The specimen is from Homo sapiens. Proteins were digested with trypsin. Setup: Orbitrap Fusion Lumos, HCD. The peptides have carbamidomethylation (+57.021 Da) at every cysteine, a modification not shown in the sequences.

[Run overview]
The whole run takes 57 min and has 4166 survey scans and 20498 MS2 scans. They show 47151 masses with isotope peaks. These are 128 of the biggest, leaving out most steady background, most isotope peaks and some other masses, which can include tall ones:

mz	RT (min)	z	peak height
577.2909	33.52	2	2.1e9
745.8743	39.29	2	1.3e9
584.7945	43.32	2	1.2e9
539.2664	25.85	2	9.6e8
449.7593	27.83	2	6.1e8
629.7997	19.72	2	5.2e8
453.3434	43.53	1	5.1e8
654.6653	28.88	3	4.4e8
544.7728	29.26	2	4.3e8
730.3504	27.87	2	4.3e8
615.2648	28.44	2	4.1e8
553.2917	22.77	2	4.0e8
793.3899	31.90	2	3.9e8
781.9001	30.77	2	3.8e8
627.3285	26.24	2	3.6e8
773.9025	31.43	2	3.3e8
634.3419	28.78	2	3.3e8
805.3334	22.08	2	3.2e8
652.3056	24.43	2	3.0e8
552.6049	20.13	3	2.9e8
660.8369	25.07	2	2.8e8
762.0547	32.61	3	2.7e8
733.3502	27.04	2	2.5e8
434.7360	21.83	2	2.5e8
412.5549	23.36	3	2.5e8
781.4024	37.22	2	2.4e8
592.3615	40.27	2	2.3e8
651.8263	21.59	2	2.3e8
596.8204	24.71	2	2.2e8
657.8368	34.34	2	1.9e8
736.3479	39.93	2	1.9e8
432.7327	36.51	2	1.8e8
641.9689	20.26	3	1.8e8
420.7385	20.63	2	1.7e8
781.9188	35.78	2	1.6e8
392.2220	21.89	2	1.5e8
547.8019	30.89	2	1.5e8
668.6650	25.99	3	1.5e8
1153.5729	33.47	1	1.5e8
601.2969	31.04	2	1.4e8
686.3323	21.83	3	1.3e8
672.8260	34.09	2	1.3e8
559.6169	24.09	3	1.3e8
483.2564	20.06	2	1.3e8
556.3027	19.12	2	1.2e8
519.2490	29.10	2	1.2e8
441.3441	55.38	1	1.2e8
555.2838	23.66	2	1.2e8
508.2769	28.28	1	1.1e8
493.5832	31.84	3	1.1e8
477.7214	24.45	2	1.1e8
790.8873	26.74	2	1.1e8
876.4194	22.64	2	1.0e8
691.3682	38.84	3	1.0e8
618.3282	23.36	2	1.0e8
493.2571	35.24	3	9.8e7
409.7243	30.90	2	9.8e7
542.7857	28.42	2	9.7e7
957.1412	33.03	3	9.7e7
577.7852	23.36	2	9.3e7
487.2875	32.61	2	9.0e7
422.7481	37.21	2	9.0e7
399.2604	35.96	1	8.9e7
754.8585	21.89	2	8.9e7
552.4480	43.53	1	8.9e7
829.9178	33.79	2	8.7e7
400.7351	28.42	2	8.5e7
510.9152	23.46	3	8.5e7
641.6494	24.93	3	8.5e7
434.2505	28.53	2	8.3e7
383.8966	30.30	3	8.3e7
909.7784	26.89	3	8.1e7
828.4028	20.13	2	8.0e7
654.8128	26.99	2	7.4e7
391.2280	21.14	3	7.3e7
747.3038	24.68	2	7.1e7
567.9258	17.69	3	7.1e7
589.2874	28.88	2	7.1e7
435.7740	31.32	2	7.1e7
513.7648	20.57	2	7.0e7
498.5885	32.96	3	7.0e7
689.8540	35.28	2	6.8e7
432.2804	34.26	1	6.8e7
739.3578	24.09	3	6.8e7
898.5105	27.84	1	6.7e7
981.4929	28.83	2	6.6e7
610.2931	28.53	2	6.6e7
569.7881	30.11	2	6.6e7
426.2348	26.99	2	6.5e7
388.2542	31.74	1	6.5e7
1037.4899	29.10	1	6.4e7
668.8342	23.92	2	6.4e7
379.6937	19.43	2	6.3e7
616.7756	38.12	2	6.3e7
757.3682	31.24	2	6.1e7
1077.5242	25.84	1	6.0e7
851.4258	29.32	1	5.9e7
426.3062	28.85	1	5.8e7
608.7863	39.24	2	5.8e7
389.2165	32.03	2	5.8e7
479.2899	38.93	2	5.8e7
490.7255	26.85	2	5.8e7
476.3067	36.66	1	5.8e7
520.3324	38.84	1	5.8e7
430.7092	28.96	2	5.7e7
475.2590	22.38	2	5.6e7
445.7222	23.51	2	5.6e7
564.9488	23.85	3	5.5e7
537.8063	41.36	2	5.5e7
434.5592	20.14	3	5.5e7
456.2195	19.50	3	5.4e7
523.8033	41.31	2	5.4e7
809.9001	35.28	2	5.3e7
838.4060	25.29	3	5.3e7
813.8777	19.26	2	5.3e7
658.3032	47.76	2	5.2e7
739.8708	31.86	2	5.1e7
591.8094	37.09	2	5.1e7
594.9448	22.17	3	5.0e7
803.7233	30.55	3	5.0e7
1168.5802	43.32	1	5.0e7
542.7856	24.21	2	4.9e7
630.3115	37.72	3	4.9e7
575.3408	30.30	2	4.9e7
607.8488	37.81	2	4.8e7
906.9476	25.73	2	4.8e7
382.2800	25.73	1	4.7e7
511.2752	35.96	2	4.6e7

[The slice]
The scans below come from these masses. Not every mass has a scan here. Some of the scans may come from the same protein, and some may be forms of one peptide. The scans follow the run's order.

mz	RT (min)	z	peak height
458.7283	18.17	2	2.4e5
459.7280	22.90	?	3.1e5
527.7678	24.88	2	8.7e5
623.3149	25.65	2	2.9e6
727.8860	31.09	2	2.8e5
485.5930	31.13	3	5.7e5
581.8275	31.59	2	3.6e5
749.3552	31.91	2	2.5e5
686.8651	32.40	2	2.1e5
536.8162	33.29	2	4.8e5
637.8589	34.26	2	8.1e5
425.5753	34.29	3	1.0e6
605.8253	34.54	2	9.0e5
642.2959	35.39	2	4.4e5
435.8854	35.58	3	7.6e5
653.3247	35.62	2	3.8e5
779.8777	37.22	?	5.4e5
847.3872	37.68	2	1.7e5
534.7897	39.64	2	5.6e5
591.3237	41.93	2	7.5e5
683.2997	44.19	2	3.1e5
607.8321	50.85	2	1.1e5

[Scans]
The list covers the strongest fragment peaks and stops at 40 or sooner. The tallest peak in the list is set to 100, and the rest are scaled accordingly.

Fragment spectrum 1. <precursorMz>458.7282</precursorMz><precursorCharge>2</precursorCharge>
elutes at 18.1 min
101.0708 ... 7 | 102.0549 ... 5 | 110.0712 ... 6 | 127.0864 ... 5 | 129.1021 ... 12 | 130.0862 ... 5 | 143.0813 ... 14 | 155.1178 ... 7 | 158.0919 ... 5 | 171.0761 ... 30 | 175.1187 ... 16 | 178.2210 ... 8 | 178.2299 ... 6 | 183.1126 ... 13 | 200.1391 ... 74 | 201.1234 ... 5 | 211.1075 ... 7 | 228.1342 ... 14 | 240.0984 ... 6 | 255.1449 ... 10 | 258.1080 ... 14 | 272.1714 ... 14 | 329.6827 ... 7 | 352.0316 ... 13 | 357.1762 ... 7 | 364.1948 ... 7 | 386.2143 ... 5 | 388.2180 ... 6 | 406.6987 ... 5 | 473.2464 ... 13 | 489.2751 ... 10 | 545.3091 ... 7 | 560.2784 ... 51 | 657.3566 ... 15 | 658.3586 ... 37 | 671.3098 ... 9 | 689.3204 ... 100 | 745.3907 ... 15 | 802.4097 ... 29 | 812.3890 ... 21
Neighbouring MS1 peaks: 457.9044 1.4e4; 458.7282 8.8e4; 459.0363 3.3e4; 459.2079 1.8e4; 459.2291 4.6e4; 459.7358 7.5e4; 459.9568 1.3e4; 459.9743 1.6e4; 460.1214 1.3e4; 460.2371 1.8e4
Labelled peaks: 102.0549 imm(E) | 158.0919 y1-NH3+ | 175.1187 y1+ | 200.1391 a2+ | 211.1075 b2-NH3+ | 228.1342 b2+ | 255.1449 y2-NH3+ | 272.1714 y2+ | 357.1762 b3+ | 386.2143 y3+ | 473.2464 y4+ | 560.2784 y5+ | 671.3098 y6-H2O+ | 689.3204 y6+ | 802.4097 y7+
Matches: {"NLESSNPR": "99%"}
Source protein: Laminin subunit gamma-1 (LAMC1, P11047)

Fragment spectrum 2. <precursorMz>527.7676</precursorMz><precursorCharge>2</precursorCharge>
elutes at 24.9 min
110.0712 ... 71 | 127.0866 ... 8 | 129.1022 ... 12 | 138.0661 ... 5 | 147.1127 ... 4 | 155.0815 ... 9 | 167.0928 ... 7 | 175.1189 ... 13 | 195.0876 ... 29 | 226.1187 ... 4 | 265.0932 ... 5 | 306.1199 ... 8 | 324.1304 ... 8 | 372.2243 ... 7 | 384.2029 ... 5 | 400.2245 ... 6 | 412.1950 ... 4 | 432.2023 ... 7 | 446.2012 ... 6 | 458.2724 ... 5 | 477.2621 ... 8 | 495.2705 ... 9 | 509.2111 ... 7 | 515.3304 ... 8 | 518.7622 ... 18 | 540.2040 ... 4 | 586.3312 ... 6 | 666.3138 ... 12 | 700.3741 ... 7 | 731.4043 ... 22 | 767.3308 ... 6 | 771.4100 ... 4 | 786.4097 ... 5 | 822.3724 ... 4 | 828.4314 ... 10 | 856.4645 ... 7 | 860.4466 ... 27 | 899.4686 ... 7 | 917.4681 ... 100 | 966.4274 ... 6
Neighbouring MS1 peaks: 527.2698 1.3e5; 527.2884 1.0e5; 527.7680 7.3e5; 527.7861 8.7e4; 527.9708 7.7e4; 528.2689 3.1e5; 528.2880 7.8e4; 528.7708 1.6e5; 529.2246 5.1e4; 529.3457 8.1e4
Labelled peaks: 110.0712 imm(H) | 167.0928 a2+ | 175.1189 y1+ | 195.0876 b2+ | 306.1199 b3-H2O+ | 324.1304 b3+ | 432.2023 b8-NH3++ | 515.3304 y4+ | 518.7622 precursor-H2O++ | 540.2040 b5+ | 731.4043 y6+ | 767.3308 b7+ | 860.4466 y7+ | 917.4681 y8+
Matches: {"HGESELNIR": "99%"}
Source protein: 6-phosphofructo-2-kinase/fructose-2,6-bisphosphatase 1 (PFKFB1, P16118)

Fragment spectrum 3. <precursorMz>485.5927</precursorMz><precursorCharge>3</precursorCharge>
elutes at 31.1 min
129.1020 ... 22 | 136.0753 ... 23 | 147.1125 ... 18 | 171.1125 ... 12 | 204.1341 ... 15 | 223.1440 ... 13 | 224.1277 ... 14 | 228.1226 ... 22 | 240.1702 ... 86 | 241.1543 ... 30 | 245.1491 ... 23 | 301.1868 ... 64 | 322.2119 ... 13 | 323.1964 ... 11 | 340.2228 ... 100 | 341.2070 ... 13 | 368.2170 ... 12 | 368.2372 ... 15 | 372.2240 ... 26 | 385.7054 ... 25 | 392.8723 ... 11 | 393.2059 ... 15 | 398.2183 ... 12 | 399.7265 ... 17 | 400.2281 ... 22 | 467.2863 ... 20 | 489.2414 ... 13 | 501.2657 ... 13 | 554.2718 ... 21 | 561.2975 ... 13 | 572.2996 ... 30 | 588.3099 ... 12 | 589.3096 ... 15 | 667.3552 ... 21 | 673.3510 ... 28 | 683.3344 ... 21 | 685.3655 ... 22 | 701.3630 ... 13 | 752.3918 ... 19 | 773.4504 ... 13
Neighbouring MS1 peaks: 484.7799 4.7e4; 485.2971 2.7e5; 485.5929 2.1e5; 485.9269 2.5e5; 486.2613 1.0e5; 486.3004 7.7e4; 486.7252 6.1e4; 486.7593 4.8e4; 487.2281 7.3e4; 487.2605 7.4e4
Labelled peaks: 129.1020 y1-H2O+ | 147.1125 y1+ | 204.1341 y2+ | 301.1868 y3+ | 372.2240 y4+ | 385.7054 y8++ | 398.2183 b3+ | 501.2657 y5+ | 554.2718 b5-H2O+ | 572.2996 y6+ | 667.3552 b6-H2O+ | 673.3510 y7+ | 685.3655 b6+ | 752.3918 y8-H2O+
Matches: {"IFHSSLPTAEAPGK": "99%"}
Source protein: Protein transport protein Sec24D (SEC24D, O94855)

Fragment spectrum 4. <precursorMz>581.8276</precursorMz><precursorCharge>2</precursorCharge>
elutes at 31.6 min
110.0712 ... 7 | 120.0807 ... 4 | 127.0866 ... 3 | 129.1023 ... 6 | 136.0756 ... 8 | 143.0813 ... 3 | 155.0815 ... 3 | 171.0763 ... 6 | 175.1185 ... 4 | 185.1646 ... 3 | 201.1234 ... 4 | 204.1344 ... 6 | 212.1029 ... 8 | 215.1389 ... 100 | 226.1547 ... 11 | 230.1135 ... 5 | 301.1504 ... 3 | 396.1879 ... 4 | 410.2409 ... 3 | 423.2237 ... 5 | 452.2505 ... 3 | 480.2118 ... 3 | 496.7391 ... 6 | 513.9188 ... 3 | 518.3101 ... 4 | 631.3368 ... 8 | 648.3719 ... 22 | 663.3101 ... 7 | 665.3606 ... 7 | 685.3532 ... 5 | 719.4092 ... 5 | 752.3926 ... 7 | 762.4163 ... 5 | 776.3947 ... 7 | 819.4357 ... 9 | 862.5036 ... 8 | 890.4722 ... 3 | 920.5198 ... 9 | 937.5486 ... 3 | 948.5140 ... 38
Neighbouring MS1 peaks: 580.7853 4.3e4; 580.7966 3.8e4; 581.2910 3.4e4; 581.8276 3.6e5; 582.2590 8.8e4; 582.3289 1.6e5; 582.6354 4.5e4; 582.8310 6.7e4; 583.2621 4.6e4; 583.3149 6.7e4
Labelled peaks: 143.0813 internal-AA | 212.1029 b3-H2O+ | 215.1389 y2+ | 226.1547 internal-PK | 230.1135 b3+ | 301.1504 b4+ | 423.2237 internal-PEPV | 452.2505 internal-PKPE | 648.3719 internal-PKPEPV | 752.3926 b8+ | 862.5036 y8+ | 920.5198 a10+ | 948.5140 b10+
Matches: {"ASAAPKPEPVPV": "60%", "other": "40%"}
Source protein: PDZ and LIM domain protein 5 (PDLIM5, Q96HC4), if the peptide is right

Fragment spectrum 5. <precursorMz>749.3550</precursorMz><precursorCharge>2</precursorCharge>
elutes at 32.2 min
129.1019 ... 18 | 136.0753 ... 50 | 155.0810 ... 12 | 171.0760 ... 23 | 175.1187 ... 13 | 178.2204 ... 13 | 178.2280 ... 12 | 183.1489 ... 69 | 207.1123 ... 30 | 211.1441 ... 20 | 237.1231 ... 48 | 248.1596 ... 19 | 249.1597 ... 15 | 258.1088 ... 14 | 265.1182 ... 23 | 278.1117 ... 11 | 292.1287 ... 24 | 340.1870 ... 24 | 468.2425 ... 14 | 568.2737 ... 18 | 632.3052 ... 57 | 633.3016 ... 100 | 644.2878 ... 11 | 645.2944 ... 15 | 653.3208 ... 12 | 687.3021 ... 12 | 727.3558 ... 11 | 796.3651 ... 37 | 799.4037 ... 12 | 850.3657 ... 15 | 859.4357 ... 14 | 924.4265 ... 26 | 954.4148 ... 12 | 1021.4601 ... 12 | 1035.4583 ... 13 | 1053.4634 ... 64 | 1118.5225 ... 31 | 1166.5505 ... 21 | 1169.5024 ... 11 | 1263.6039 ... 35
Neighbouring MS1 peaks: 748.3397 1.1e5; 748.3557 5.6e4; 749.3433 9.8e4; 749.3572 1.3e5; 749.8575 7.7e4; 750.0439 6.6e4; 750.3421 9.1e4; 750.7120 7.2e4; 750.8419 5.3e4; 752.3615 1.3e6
Labelled peaks: 129.1019 y1-H2O+ | 136.0753 imm(Y) | 183.1489 internal-PI-CO | 207.1123 a2+ | 211.1441 internal-PI | 248.1596 y2+ | 258.1088 internal-EQ | 292.1287 internal-QY | 340.1870 internal-PIE | 468.2425 internal-PIEQ | 632.3052 y10++ | 633.3016 y5+ | 796.3651 y6+ | 924.4265 y7+ | 1035.4583 y8-H2O+ | 1053.4634 y8+ | 1166.5505 y9+ | 1263.6039 y10+
Matches: {"AYPIEQYPCQTK": "99%"}
Source protein: Urocanate hydratase (UROC1, Q96N76)

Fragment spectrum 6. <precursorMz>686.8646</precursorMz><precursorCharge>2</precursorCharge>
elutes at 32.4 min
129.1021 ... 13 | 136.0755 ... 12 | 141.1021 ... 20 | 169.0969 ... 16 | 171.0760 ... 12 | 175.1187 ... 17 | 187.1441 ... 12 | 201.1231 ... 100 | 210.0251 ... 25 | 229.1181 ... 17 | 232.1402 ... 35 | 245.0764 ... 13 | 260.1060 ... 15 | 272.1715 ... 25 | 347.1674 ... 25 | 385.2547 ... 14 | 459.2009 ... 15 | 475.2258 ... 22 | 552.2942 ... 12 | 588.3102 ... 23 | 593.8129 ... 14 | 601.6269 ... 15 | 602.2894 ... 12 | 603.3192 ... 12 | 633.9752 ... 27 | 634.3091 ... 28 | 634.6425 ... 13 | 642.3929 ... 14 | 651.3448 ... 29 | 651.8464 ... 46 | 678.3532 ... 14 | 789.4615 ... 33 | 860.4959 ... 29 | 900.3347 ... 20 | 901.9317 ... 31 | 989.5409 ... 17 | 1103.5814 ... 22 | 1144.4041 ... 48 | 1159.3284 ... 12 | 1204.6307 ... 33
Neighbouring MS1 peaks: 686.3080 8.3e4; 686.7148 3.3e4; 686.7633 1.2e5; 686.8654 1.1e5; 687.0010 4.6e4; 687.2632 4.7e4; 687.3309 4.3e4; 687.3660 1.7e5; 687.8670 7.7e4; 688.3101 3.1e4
Labelled peaks: 141.1021 a2+ | 169.0969 b2+ | 175.1187 y1+ | 272.1715 y2+ | 385.2547 y3+ | 552.2942 y9++ | 593.8129 y10-H2O++ | 642.3929 y5+ | 651.3448 y11++ | 678.3532 precursor-NH3++ | 789.4615 y6+ | 860.4959 y7+ | 989.5409 y8+ | 1103.5814 y9+ | 1204.6307 y10+
Matches: {"APTNEAFEKLPR": "99%"}
Source protein: Periostin (POSTN, Q15063)

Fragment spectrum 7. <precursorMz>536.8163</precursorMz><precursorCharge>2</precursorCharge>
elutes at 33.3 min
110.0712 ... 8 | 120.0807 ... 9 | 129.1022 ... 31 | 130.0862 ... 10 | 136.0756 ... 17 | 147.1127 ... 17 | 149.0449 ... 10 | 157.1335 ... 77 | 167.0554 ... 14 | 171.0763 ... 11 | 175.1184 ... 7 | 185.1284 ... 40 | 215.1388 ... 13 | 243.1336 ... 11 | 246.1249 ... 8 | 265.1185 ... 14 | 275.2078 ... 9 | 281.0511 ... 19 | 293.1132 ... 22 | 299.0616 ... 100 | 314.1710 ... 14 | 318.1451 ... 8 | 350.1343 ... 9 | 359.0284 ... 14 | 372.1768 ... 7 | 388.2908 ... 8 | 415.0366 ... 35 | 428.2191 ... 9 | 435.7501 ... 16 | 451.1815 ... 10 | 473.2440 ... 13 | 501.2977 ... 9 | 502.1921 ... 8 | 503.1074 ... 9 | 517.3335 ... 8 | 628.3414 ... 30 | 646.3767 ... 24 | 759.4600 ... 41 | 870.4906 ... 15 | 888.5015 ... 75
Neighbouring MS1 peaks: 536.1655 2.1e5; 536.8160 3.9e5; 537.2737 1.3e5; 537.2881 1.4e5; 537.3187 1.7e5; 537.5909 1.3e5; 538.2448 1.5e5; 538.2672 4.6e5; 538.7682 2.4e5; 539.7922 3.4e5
Labelled peaks: 129.1022 y1-H2O+ | 130.0862 y1-NH3+ | 147.1127 y1+ | 157.1335 a2+ | 185.1284 b2+ | 215.1388 internal-LE-CO | 243.1336 internal-LE | 275.2078 y2+ | 314.1710 b3+ | 372.1768 internal-ELE | 388.2908 y3+ | 435.7501 y7-H2O++ | 501.2977 y8++ | 517.3335 y4+ | 646.3767 y5+ | 759.4600 y6+ | 870.4906 y7-H2O+ | 888.5015 y7+
Matches: {"ALELEELKK": "99%"}
Source protein: Caldesmon (CALD1, Q05682)

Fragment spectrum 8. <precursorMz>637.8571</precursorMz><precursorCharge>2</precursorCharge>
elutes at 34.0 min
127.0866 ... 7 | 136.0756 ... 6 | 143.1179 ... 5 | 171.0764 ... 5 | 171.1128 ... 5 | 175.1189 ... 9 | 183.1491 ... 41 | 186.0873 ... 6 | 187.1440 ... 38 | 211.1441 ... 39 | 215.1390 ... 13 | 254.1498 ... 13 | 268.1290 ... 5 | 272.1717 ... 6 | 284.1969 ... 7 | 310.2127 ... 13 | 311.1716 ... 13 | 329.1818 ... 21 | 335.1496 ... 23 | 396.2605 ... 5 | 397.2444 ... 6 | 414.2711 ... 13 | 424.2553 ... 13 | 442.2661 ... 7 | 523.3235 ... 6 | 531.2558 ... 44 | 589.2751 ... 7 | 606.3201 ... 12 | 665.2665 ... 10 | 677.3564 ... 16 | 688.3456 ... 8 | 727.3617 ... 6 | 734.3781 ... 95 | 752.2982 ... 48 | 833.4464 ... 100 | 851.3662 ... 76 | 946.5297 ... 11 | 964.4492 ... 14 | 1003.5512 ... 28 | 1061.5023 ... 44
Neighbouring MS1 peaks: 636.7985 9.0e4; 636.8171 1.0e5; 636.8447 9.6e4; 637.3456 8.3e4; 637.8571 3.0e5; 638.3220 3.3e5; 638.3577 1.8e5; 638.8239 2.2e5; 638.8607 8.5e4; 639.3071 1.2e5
Labelled peaks: 143.1179 internal-LG-CO | 171.1128 internal-LG | 175.1189 y1+ | 187.1440 internal-TL-CO | 215.1390 internal-TL | 254.1498 b3-H2O+ | 284.1969 internal-LGI | 311.1716 b4-H2O+ | 329.1818 b4+ | 414.2711 a5+ | 424.2553 b5-H2O+ | 442.2661 b5+ | 523.3235 b6-H2O+ | 606.3201 y5+ | 677.3564 y6+ | 734.3781 y7+ | 833.4464 y8+ | 946.5297 y9+ | 1003.5512 y10+
Matches: {"GTLGIVGATTTQR": "98%"}
Source protein: Periostin (POSTN, Q15063)

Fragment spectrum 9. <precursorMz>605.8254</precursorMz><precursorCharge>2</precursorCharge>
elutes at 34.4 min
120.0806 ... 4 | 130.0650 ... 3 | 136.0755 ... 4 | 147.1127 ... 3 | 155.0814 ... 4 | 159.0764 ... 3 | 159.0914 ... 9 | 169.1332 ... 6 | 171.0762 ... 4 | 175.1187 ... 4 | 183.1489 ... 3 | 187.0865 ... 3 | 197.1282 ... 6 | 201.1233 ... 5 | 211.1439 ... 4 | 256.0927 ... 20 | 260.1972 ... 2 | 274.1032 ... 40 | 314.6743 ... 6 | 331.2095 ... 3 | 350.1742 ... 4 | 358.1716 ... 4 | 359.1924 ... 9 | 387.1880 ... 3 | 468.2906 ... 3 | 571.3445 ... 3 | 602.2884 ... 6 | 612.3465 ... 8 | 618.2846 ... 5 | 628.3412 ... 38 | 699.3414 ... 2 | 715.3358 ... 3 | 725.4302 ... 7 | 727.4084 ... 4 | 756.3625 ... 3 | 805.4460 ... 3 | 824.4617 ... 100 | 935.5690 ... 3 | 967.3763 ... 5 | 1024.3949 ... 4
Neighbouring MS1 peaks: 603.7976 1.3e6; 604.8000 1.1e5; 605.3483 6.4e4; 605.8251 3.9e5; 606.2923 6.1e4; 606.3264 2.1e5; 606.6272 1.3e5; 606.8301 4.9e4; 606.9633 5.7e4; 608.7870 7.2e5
Labelled peaks: 159.0764 b2+ | 169.1332 internal-PV-CO | 175.1187 y1+ | 183.1489 internal-LP-CO | 197.1282 internal-PV | 211.1439 internal-LP | 256.0927 b3-H2O+ | 274.1032 b3+ | 314.6743 y6++ | 331.2095 y3+ | 359.1924 a4+ | 387.1880 b4+ | 628.3412 y6+ | 727.4084 y7+ | 824.4617 y8+
Matches: {"ASDLPVPAEGVR": "99%"}
Source protein: Caldesmon (CALD1, Q05682)

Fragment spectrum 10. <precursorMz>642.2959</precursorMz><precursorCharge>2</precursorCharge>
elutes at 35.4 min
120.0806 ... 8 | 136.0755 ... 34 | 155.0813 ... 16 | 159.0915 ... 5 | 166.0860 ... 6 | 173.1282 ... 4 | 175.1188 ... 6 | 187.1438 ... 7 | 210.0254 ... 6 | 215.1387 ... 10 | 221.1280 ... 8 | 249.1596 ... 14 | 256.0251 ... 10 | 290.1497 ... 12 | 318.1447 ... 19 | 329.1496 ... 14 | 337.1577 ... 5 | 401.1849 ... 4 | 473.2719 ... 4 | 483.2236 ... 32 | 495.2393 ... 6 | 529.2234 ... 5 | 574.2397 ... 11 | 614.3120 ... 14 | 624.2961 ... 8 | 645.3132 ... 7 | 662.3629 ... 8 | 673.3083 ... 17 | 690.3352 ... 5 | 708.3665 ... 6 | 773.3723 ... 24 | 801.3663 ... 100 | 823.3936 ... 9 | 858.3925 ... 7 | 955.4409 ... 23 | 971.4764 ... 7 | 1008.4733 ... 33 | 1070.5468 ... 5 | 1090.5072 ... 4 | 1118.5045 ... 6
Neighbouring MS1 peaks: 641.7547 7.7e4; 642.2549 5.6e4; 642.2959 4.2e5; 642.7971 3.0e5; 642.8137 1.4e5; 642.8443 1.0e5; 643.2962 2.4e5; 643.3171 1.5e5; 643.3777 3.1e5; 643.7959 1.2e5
Labelled peaks: 120.0806 imm(F) | 136.0755 imm(Y) | 155.0813 internal-PG | 166.0860 y1+ | 318.1447 internal-PGY | 329.1496 y2+ | 337.1577 b5++ | 401.1849 b6++ | 483.2236 y4+ | 574.2397 b4+ | 645.3132 a5+ | 673.3083 b5+ | 773.3723 a6+ | 801.3663 b6+ | 955.4409 b8+ | 1090.5072 a9+ | 1118.5045 b9+
Matches: {"RCEQVQPGYF": "99%"}
Source protein: Laminin subunit beta-2 (LAMB2, P55268)

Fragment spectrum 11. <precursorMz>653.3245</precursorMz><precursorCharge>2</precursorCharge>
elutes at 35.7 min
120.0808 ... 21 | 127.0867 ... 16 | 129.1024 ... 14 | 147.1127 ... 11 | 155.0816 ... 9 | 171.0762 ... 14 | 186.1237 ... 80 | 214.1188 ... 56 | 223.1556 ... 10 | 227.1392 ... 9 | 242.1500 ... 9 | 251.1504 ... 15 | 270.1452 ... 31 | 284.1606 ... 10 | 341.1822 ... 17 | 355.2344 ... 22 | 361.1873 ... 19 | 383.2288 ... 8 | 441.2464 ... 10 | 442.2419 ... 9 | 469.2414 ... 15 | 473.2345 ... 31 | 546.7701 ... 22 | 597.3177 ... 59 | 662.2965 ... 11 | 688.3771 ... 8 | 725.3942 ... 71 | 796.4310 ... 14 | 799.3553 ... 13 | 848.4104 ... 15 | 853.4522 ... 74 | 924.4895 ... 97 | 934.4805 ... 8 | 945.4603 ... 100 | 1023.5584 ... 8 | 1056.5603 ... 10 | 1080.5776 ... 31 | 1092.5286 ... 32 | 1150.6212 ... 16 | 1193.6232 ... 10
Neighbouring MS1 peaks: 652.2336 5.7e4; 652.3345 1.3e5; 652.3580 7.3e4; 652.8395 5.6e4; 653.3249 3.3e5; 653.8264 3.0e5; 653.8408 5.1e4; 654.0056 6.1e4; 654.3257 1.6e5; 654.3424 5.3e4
Labelled peaks: 120.0808 imm(F) | 129.1024 y1-H2O+ | 147.1127 y1+ | 186.1237 a2+ | 214.1188 b2+ | 361.1873 b3+ | 473.2345 y7++ | 546.7701 y8++ | 662.2965 internal-PCYQL | 688.3771 y5+ | 799.3553 internal-PCYQLH | 848.4104 y6+ | 945.4603 y7+ | 1092.5286 y8+
Matches: {"NVFPCYQLHK": "99%"}
Source protein: Collagen alpha-1(XIV) chain (COL14A1, Q05707)

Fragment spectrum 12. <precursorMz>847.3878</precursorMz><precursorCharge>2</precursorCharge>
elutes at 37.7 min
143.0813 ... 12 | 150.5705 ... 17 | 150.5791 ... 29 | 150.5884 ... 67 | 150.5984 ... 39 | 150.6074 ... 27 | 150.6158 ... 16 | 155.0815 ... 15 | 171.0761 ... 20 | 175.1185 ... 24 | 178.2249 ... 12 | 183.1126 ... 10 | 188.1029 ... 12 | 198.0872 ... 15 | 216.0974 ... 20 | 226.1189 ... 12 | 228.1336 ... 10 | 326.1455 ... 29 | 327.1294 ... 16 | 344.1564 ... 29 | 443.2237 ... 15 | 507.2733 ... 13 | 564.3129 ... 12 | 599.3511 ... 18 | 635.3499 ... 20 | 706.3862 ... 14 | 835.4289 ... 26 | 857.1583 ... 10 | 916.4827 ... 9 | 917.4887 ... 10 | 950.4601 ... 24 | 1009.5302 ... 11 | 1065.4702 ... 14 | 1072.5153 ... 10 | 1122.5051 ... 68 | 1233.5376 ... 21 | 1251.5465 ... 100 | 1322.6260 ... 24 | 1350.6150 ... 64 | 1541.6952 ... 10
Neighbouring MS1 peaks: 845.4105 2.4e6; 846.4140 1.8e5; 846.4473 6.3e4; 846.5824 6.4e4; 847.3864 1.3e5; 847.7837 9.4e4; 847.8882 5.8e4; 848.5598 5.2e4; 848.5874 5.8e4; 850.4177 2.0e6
Labelled peaks: 143.0813 internal-AA | 175.1185 y1+ | 188.1029 a2+ | 198.0872 b2-H2O+ | 216.0974 b2+ | 228.1336 internal-QV | 326.1455 b3-H2O+ | 327.1294 b3-NH3+ | 344.1564 b3+ | 443.2237 b4+ | 564.3129 y4+ | 635.3499 y5+ | 706.3862 y6+ | 835.4289 y7+ | 950.4601 y8+ | 1122.5051 y10+ | 1233.5376 y11-H2O+ | 1251.5465 y11+ | 1350.6150 y12+
Matches: {"NTQVEGDDEAAFLER": "99%"}
Source protein: Caldesmon (CALD1, Q05682)

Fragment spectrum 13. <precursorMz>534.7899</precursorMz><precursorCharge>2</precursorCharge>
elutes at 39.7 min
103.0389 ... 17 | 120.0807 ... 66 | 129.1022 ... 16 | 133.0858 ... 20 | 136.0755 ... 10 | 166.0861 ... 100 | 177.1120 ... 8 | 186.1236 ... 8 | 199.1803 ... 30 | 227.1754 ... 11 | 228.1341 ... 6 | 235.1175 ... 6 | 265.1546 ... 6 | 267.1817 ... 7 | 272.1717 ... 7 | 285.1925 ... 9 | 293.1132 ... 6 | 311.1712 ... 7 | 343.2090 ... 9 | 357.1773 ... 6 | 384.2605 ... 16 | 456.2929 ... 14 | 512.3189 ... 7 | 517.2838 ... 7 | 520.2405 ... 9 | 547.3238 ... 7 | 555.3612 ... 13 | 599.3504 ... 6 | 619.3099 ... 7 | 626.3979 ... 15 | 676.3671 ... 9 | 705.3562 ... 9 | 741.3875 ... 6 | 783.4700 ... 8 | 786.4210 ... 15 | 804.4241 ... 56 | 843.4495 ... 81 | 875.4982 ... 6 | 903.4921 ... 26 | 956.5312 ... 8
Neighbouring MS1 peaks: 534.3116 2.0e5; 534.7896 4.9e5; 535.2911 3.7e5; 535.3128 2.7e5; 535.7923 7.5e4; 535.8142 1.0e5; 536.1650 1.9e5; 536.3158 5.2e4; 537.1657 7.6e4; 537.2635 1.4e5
Labelled peaks: 120.0807 imm(F) | 136.0755 imm(Y) | 166.0861 y1+ | 186.1236 b2+ | 228.1341 internal-AGV | 265.1546 y2+ | 267.1817 b3-H2O+ | 285.1925 b3+ | 293.1132 internal-YE | 357.1773 internal-EAGV | 384.2605 b4+ | 547.3238 b5+ | 676.3671 b6+ | 786.4210 b8-H2O+ | 804.4241 b8+ | 875.4982 a9+ | 903.4921 b9+
Matches: {"GKVVYEAGVF": "99%"}
Source protein: Dihydropyrimidinase (DPYS, Q14117)

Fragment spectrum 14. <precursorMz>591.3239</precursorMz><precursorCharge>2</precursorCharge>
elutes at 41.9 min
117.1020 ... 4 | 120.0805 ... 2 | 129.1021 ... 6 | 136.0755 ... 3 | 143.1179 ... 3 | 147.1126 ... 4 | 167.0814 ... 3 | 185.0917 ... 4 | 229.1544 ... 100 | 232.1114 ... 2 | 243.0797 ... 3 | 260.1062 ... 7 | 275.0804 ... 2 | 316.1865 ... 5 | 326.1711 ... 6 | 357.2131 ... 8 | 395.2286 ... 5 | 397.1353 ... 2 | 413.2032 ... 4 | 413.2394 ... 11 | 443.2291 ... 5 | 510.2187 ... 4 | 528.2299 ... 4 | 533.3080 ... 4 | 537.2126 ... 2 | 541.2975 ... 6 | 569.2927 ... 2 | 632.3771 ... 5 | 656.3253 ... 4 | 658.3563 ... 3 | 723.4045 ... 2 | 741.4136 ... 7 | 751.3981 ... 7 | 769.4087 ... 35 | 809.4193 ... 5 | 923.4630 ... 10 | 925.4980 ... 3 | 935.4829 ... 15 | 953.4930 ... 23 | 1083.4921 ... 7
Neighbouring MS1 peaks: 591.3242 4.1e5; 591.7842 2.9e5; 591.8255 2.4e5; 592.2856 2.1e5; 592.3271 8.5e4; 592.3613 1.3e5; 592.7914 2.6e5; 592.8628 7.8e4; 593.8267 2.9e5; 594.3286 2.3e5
Labelled peaks: 167.0814 internal-PS-H2O | 185.0917 internal-PS | 229.1544 y2+ | 316.1865 y3+ | 326.1711 internal-LDP | 357.2131 b3+ | 395.2286 y4-H2O+ | 413.2032 internal-PDSI | 413.2394 y4+ | 541.2975 a5+ | 569.2927 b5+ | 656.3253 b6+ | 741.4136 a7+ | 751.3981 b7-H2O+ | 769.4087 b7+ | 925.4980 a9+ | 935.4829 b9-H2O+ | 953.4930 b9+
Matches: {"KLDPDSIPSPI": "99%"}
Source protein: Protein transport protein Sec24D (SEC24D, O94855)

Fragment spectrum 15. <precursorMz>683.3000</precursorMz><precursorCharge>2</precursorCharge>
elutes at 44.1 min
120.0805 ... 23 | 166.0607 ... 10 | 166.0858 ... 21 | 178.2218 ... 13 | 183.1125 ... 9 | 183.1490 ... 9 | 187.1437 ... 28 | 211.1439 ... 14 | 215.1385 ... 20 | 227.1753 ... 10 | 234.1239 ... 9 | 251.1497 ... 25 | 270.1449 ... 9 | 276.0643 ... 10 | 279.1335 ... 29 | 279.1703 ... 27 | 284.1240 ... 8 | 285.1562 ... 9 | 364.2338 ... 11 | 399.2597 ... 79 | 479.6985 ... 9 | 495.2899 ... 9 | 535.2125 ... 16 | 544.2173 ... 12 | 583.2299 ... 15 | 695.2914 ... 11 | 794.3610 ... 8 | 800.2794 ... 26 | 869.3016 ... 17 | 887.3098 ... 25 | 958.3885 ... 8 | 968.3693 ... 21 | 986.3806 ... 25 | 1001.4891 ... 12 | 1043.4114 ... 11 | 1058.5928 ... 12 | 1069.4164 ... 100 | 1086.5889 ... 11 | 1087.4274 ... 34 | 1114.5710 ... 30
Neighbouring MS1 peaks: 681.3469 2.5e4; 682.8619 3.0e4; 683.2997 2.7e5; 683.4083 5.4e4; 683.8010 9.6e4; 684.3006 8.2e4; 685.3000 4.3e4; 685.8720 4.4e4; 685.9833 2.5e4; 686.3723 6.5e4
Labelled peaks: 120.0805 imm(F) | 166.0858 y1+ | 187.1437 internal-TL-CO | 215.1385 internal-TL | 276.0643 b2+ | 279.1703 y2+ | 535.2125 b10-H2O++ | 544.2173 b10++ | 583.2299 b5+ | 800.2794 b7+ | 869.3016 b8-H2O+ | 887.3098 b8+ | 958.3885 a9+ | 968.3693 b9-H2O+ | 986.3806 b9+ | 1069.4164 b10-H2O+ | 1087.4274 b10+
Matches: {"DCVAHGCSVTLF": "99%"}
Source protein: Protein transport protein Sec24D (SEC24D, O94855)

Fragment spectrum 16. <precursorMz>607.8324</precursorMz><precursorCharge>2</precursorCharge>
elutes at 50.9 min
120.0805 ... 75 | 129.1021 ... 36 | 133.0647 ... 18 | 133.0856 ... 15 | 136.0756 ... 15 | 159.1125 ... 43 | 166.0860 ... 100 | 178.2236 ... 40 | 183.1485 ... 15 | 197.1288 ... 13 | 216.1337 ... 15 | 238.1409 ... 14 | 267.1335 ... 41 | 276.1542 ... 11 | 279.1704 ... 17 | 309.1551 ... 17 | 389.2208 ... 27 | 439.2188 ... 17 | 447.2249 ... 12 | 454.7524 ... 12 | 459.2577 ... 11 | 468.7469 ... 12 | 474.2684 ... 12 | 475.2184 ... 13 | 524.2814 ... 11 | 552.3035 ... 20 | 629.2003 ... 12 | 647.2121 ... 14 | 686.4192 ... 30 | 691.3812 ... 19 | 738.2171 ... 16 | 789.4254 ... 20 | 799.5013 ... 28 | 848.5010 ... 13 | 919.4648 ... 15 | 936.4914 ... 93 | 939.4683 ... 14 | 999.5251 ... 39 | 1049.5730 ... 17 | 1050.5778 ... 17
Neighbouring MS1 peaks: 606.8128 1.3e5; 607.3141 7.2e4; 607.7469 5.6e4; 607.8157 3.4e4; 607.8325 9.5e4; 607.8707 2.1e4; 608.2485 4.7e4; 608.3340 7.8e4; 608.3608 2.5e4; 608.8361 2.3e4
Labelled peaks: 120.0805 imm(F) | 166.0860 y1+ | 216.1337 b2+ | 279.1704 y2+ | 309.1551 internal-PPN | 468.7469 b9++ | 524.2814 b5+ | 691.3812 y6+ | 789.4254 b8+ | 919.4648 b9-NH3+ | 936.4914 b9+ | 999.5251 y9+ | 1049.5730 b10+ | 1050.5778 b10+ isotope
Matches: {"SKPPNPPAFIF": "99%"}
Source protein: Protein transport protein Sec24D (SEC24D, O94855)

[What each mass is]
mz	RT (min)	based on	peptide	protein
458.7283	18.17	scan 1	NLESSNPR	LAMC1
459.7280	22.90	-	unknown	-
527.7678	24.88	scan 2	HGESELNIR	PFKFB1
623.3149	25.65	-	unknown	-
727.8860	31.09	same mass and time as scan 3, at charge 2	IFHSSLPTAEAPGK	SEC24D
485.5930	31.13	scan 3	IFHSSLPTAEAPGK	SEC24D
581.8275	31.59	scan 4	ASAAPKPEPVPV (uncertain)	PDLIM5, if the peptide is right
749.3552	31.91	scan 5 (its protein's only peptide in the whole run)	AYPIEQYPCQTK	UROC1 (rests on one peptide)
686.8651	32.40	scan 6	APTNEAFEKLPR	POSTN
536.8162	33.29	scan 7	ALELEELKK	CALD1
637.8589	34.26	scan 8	GTLGIVGATTTQR	POSTN
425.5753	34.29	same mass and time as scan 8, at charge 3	GTLGIVGATTTQR	POSTN
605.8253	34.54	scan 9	ASDLPVPAEGVR	CALD1
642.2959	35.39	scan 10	RCEQVQPGYF	LAMB2
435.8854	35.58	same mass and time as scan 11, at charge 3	NVFPCYQLHK	COL14A1
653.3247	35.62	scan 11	NVFPCYQLHK	COL14A1
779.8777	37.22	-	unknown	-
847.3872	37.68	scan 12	NTQVEGDDEAAFLER	CALD1
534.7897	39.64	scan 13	GKVVYEAGVF	DPYS
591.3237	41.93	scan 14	KLDPDSIPSPI	SEC24D
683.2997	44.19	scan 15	DCVAHGCSVTLF	SEC24D
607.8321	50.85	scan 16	SKPPNPPAFIF	SEC24D

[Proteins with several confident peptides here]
- Scans 3, 14, 15 and 16: 4 peptides of Protein transport protein Sec24D (SEC24D, O94855). These scans cover residues 258-268, 434-444, 579-592 and 624-635 of its 1032 residues.
- Scans 6 and 8: 2 peptides of Periostin (POSTN, Q15063). These scans cover residues 103-115 and 273-284 of its 836 residues.
- Scans 7, 9 and 12: 3 peptides of Caldesmon (CALD1, Q05682). These scans cover residues 85-99, 562-570 and 699-710 of its 793 residues.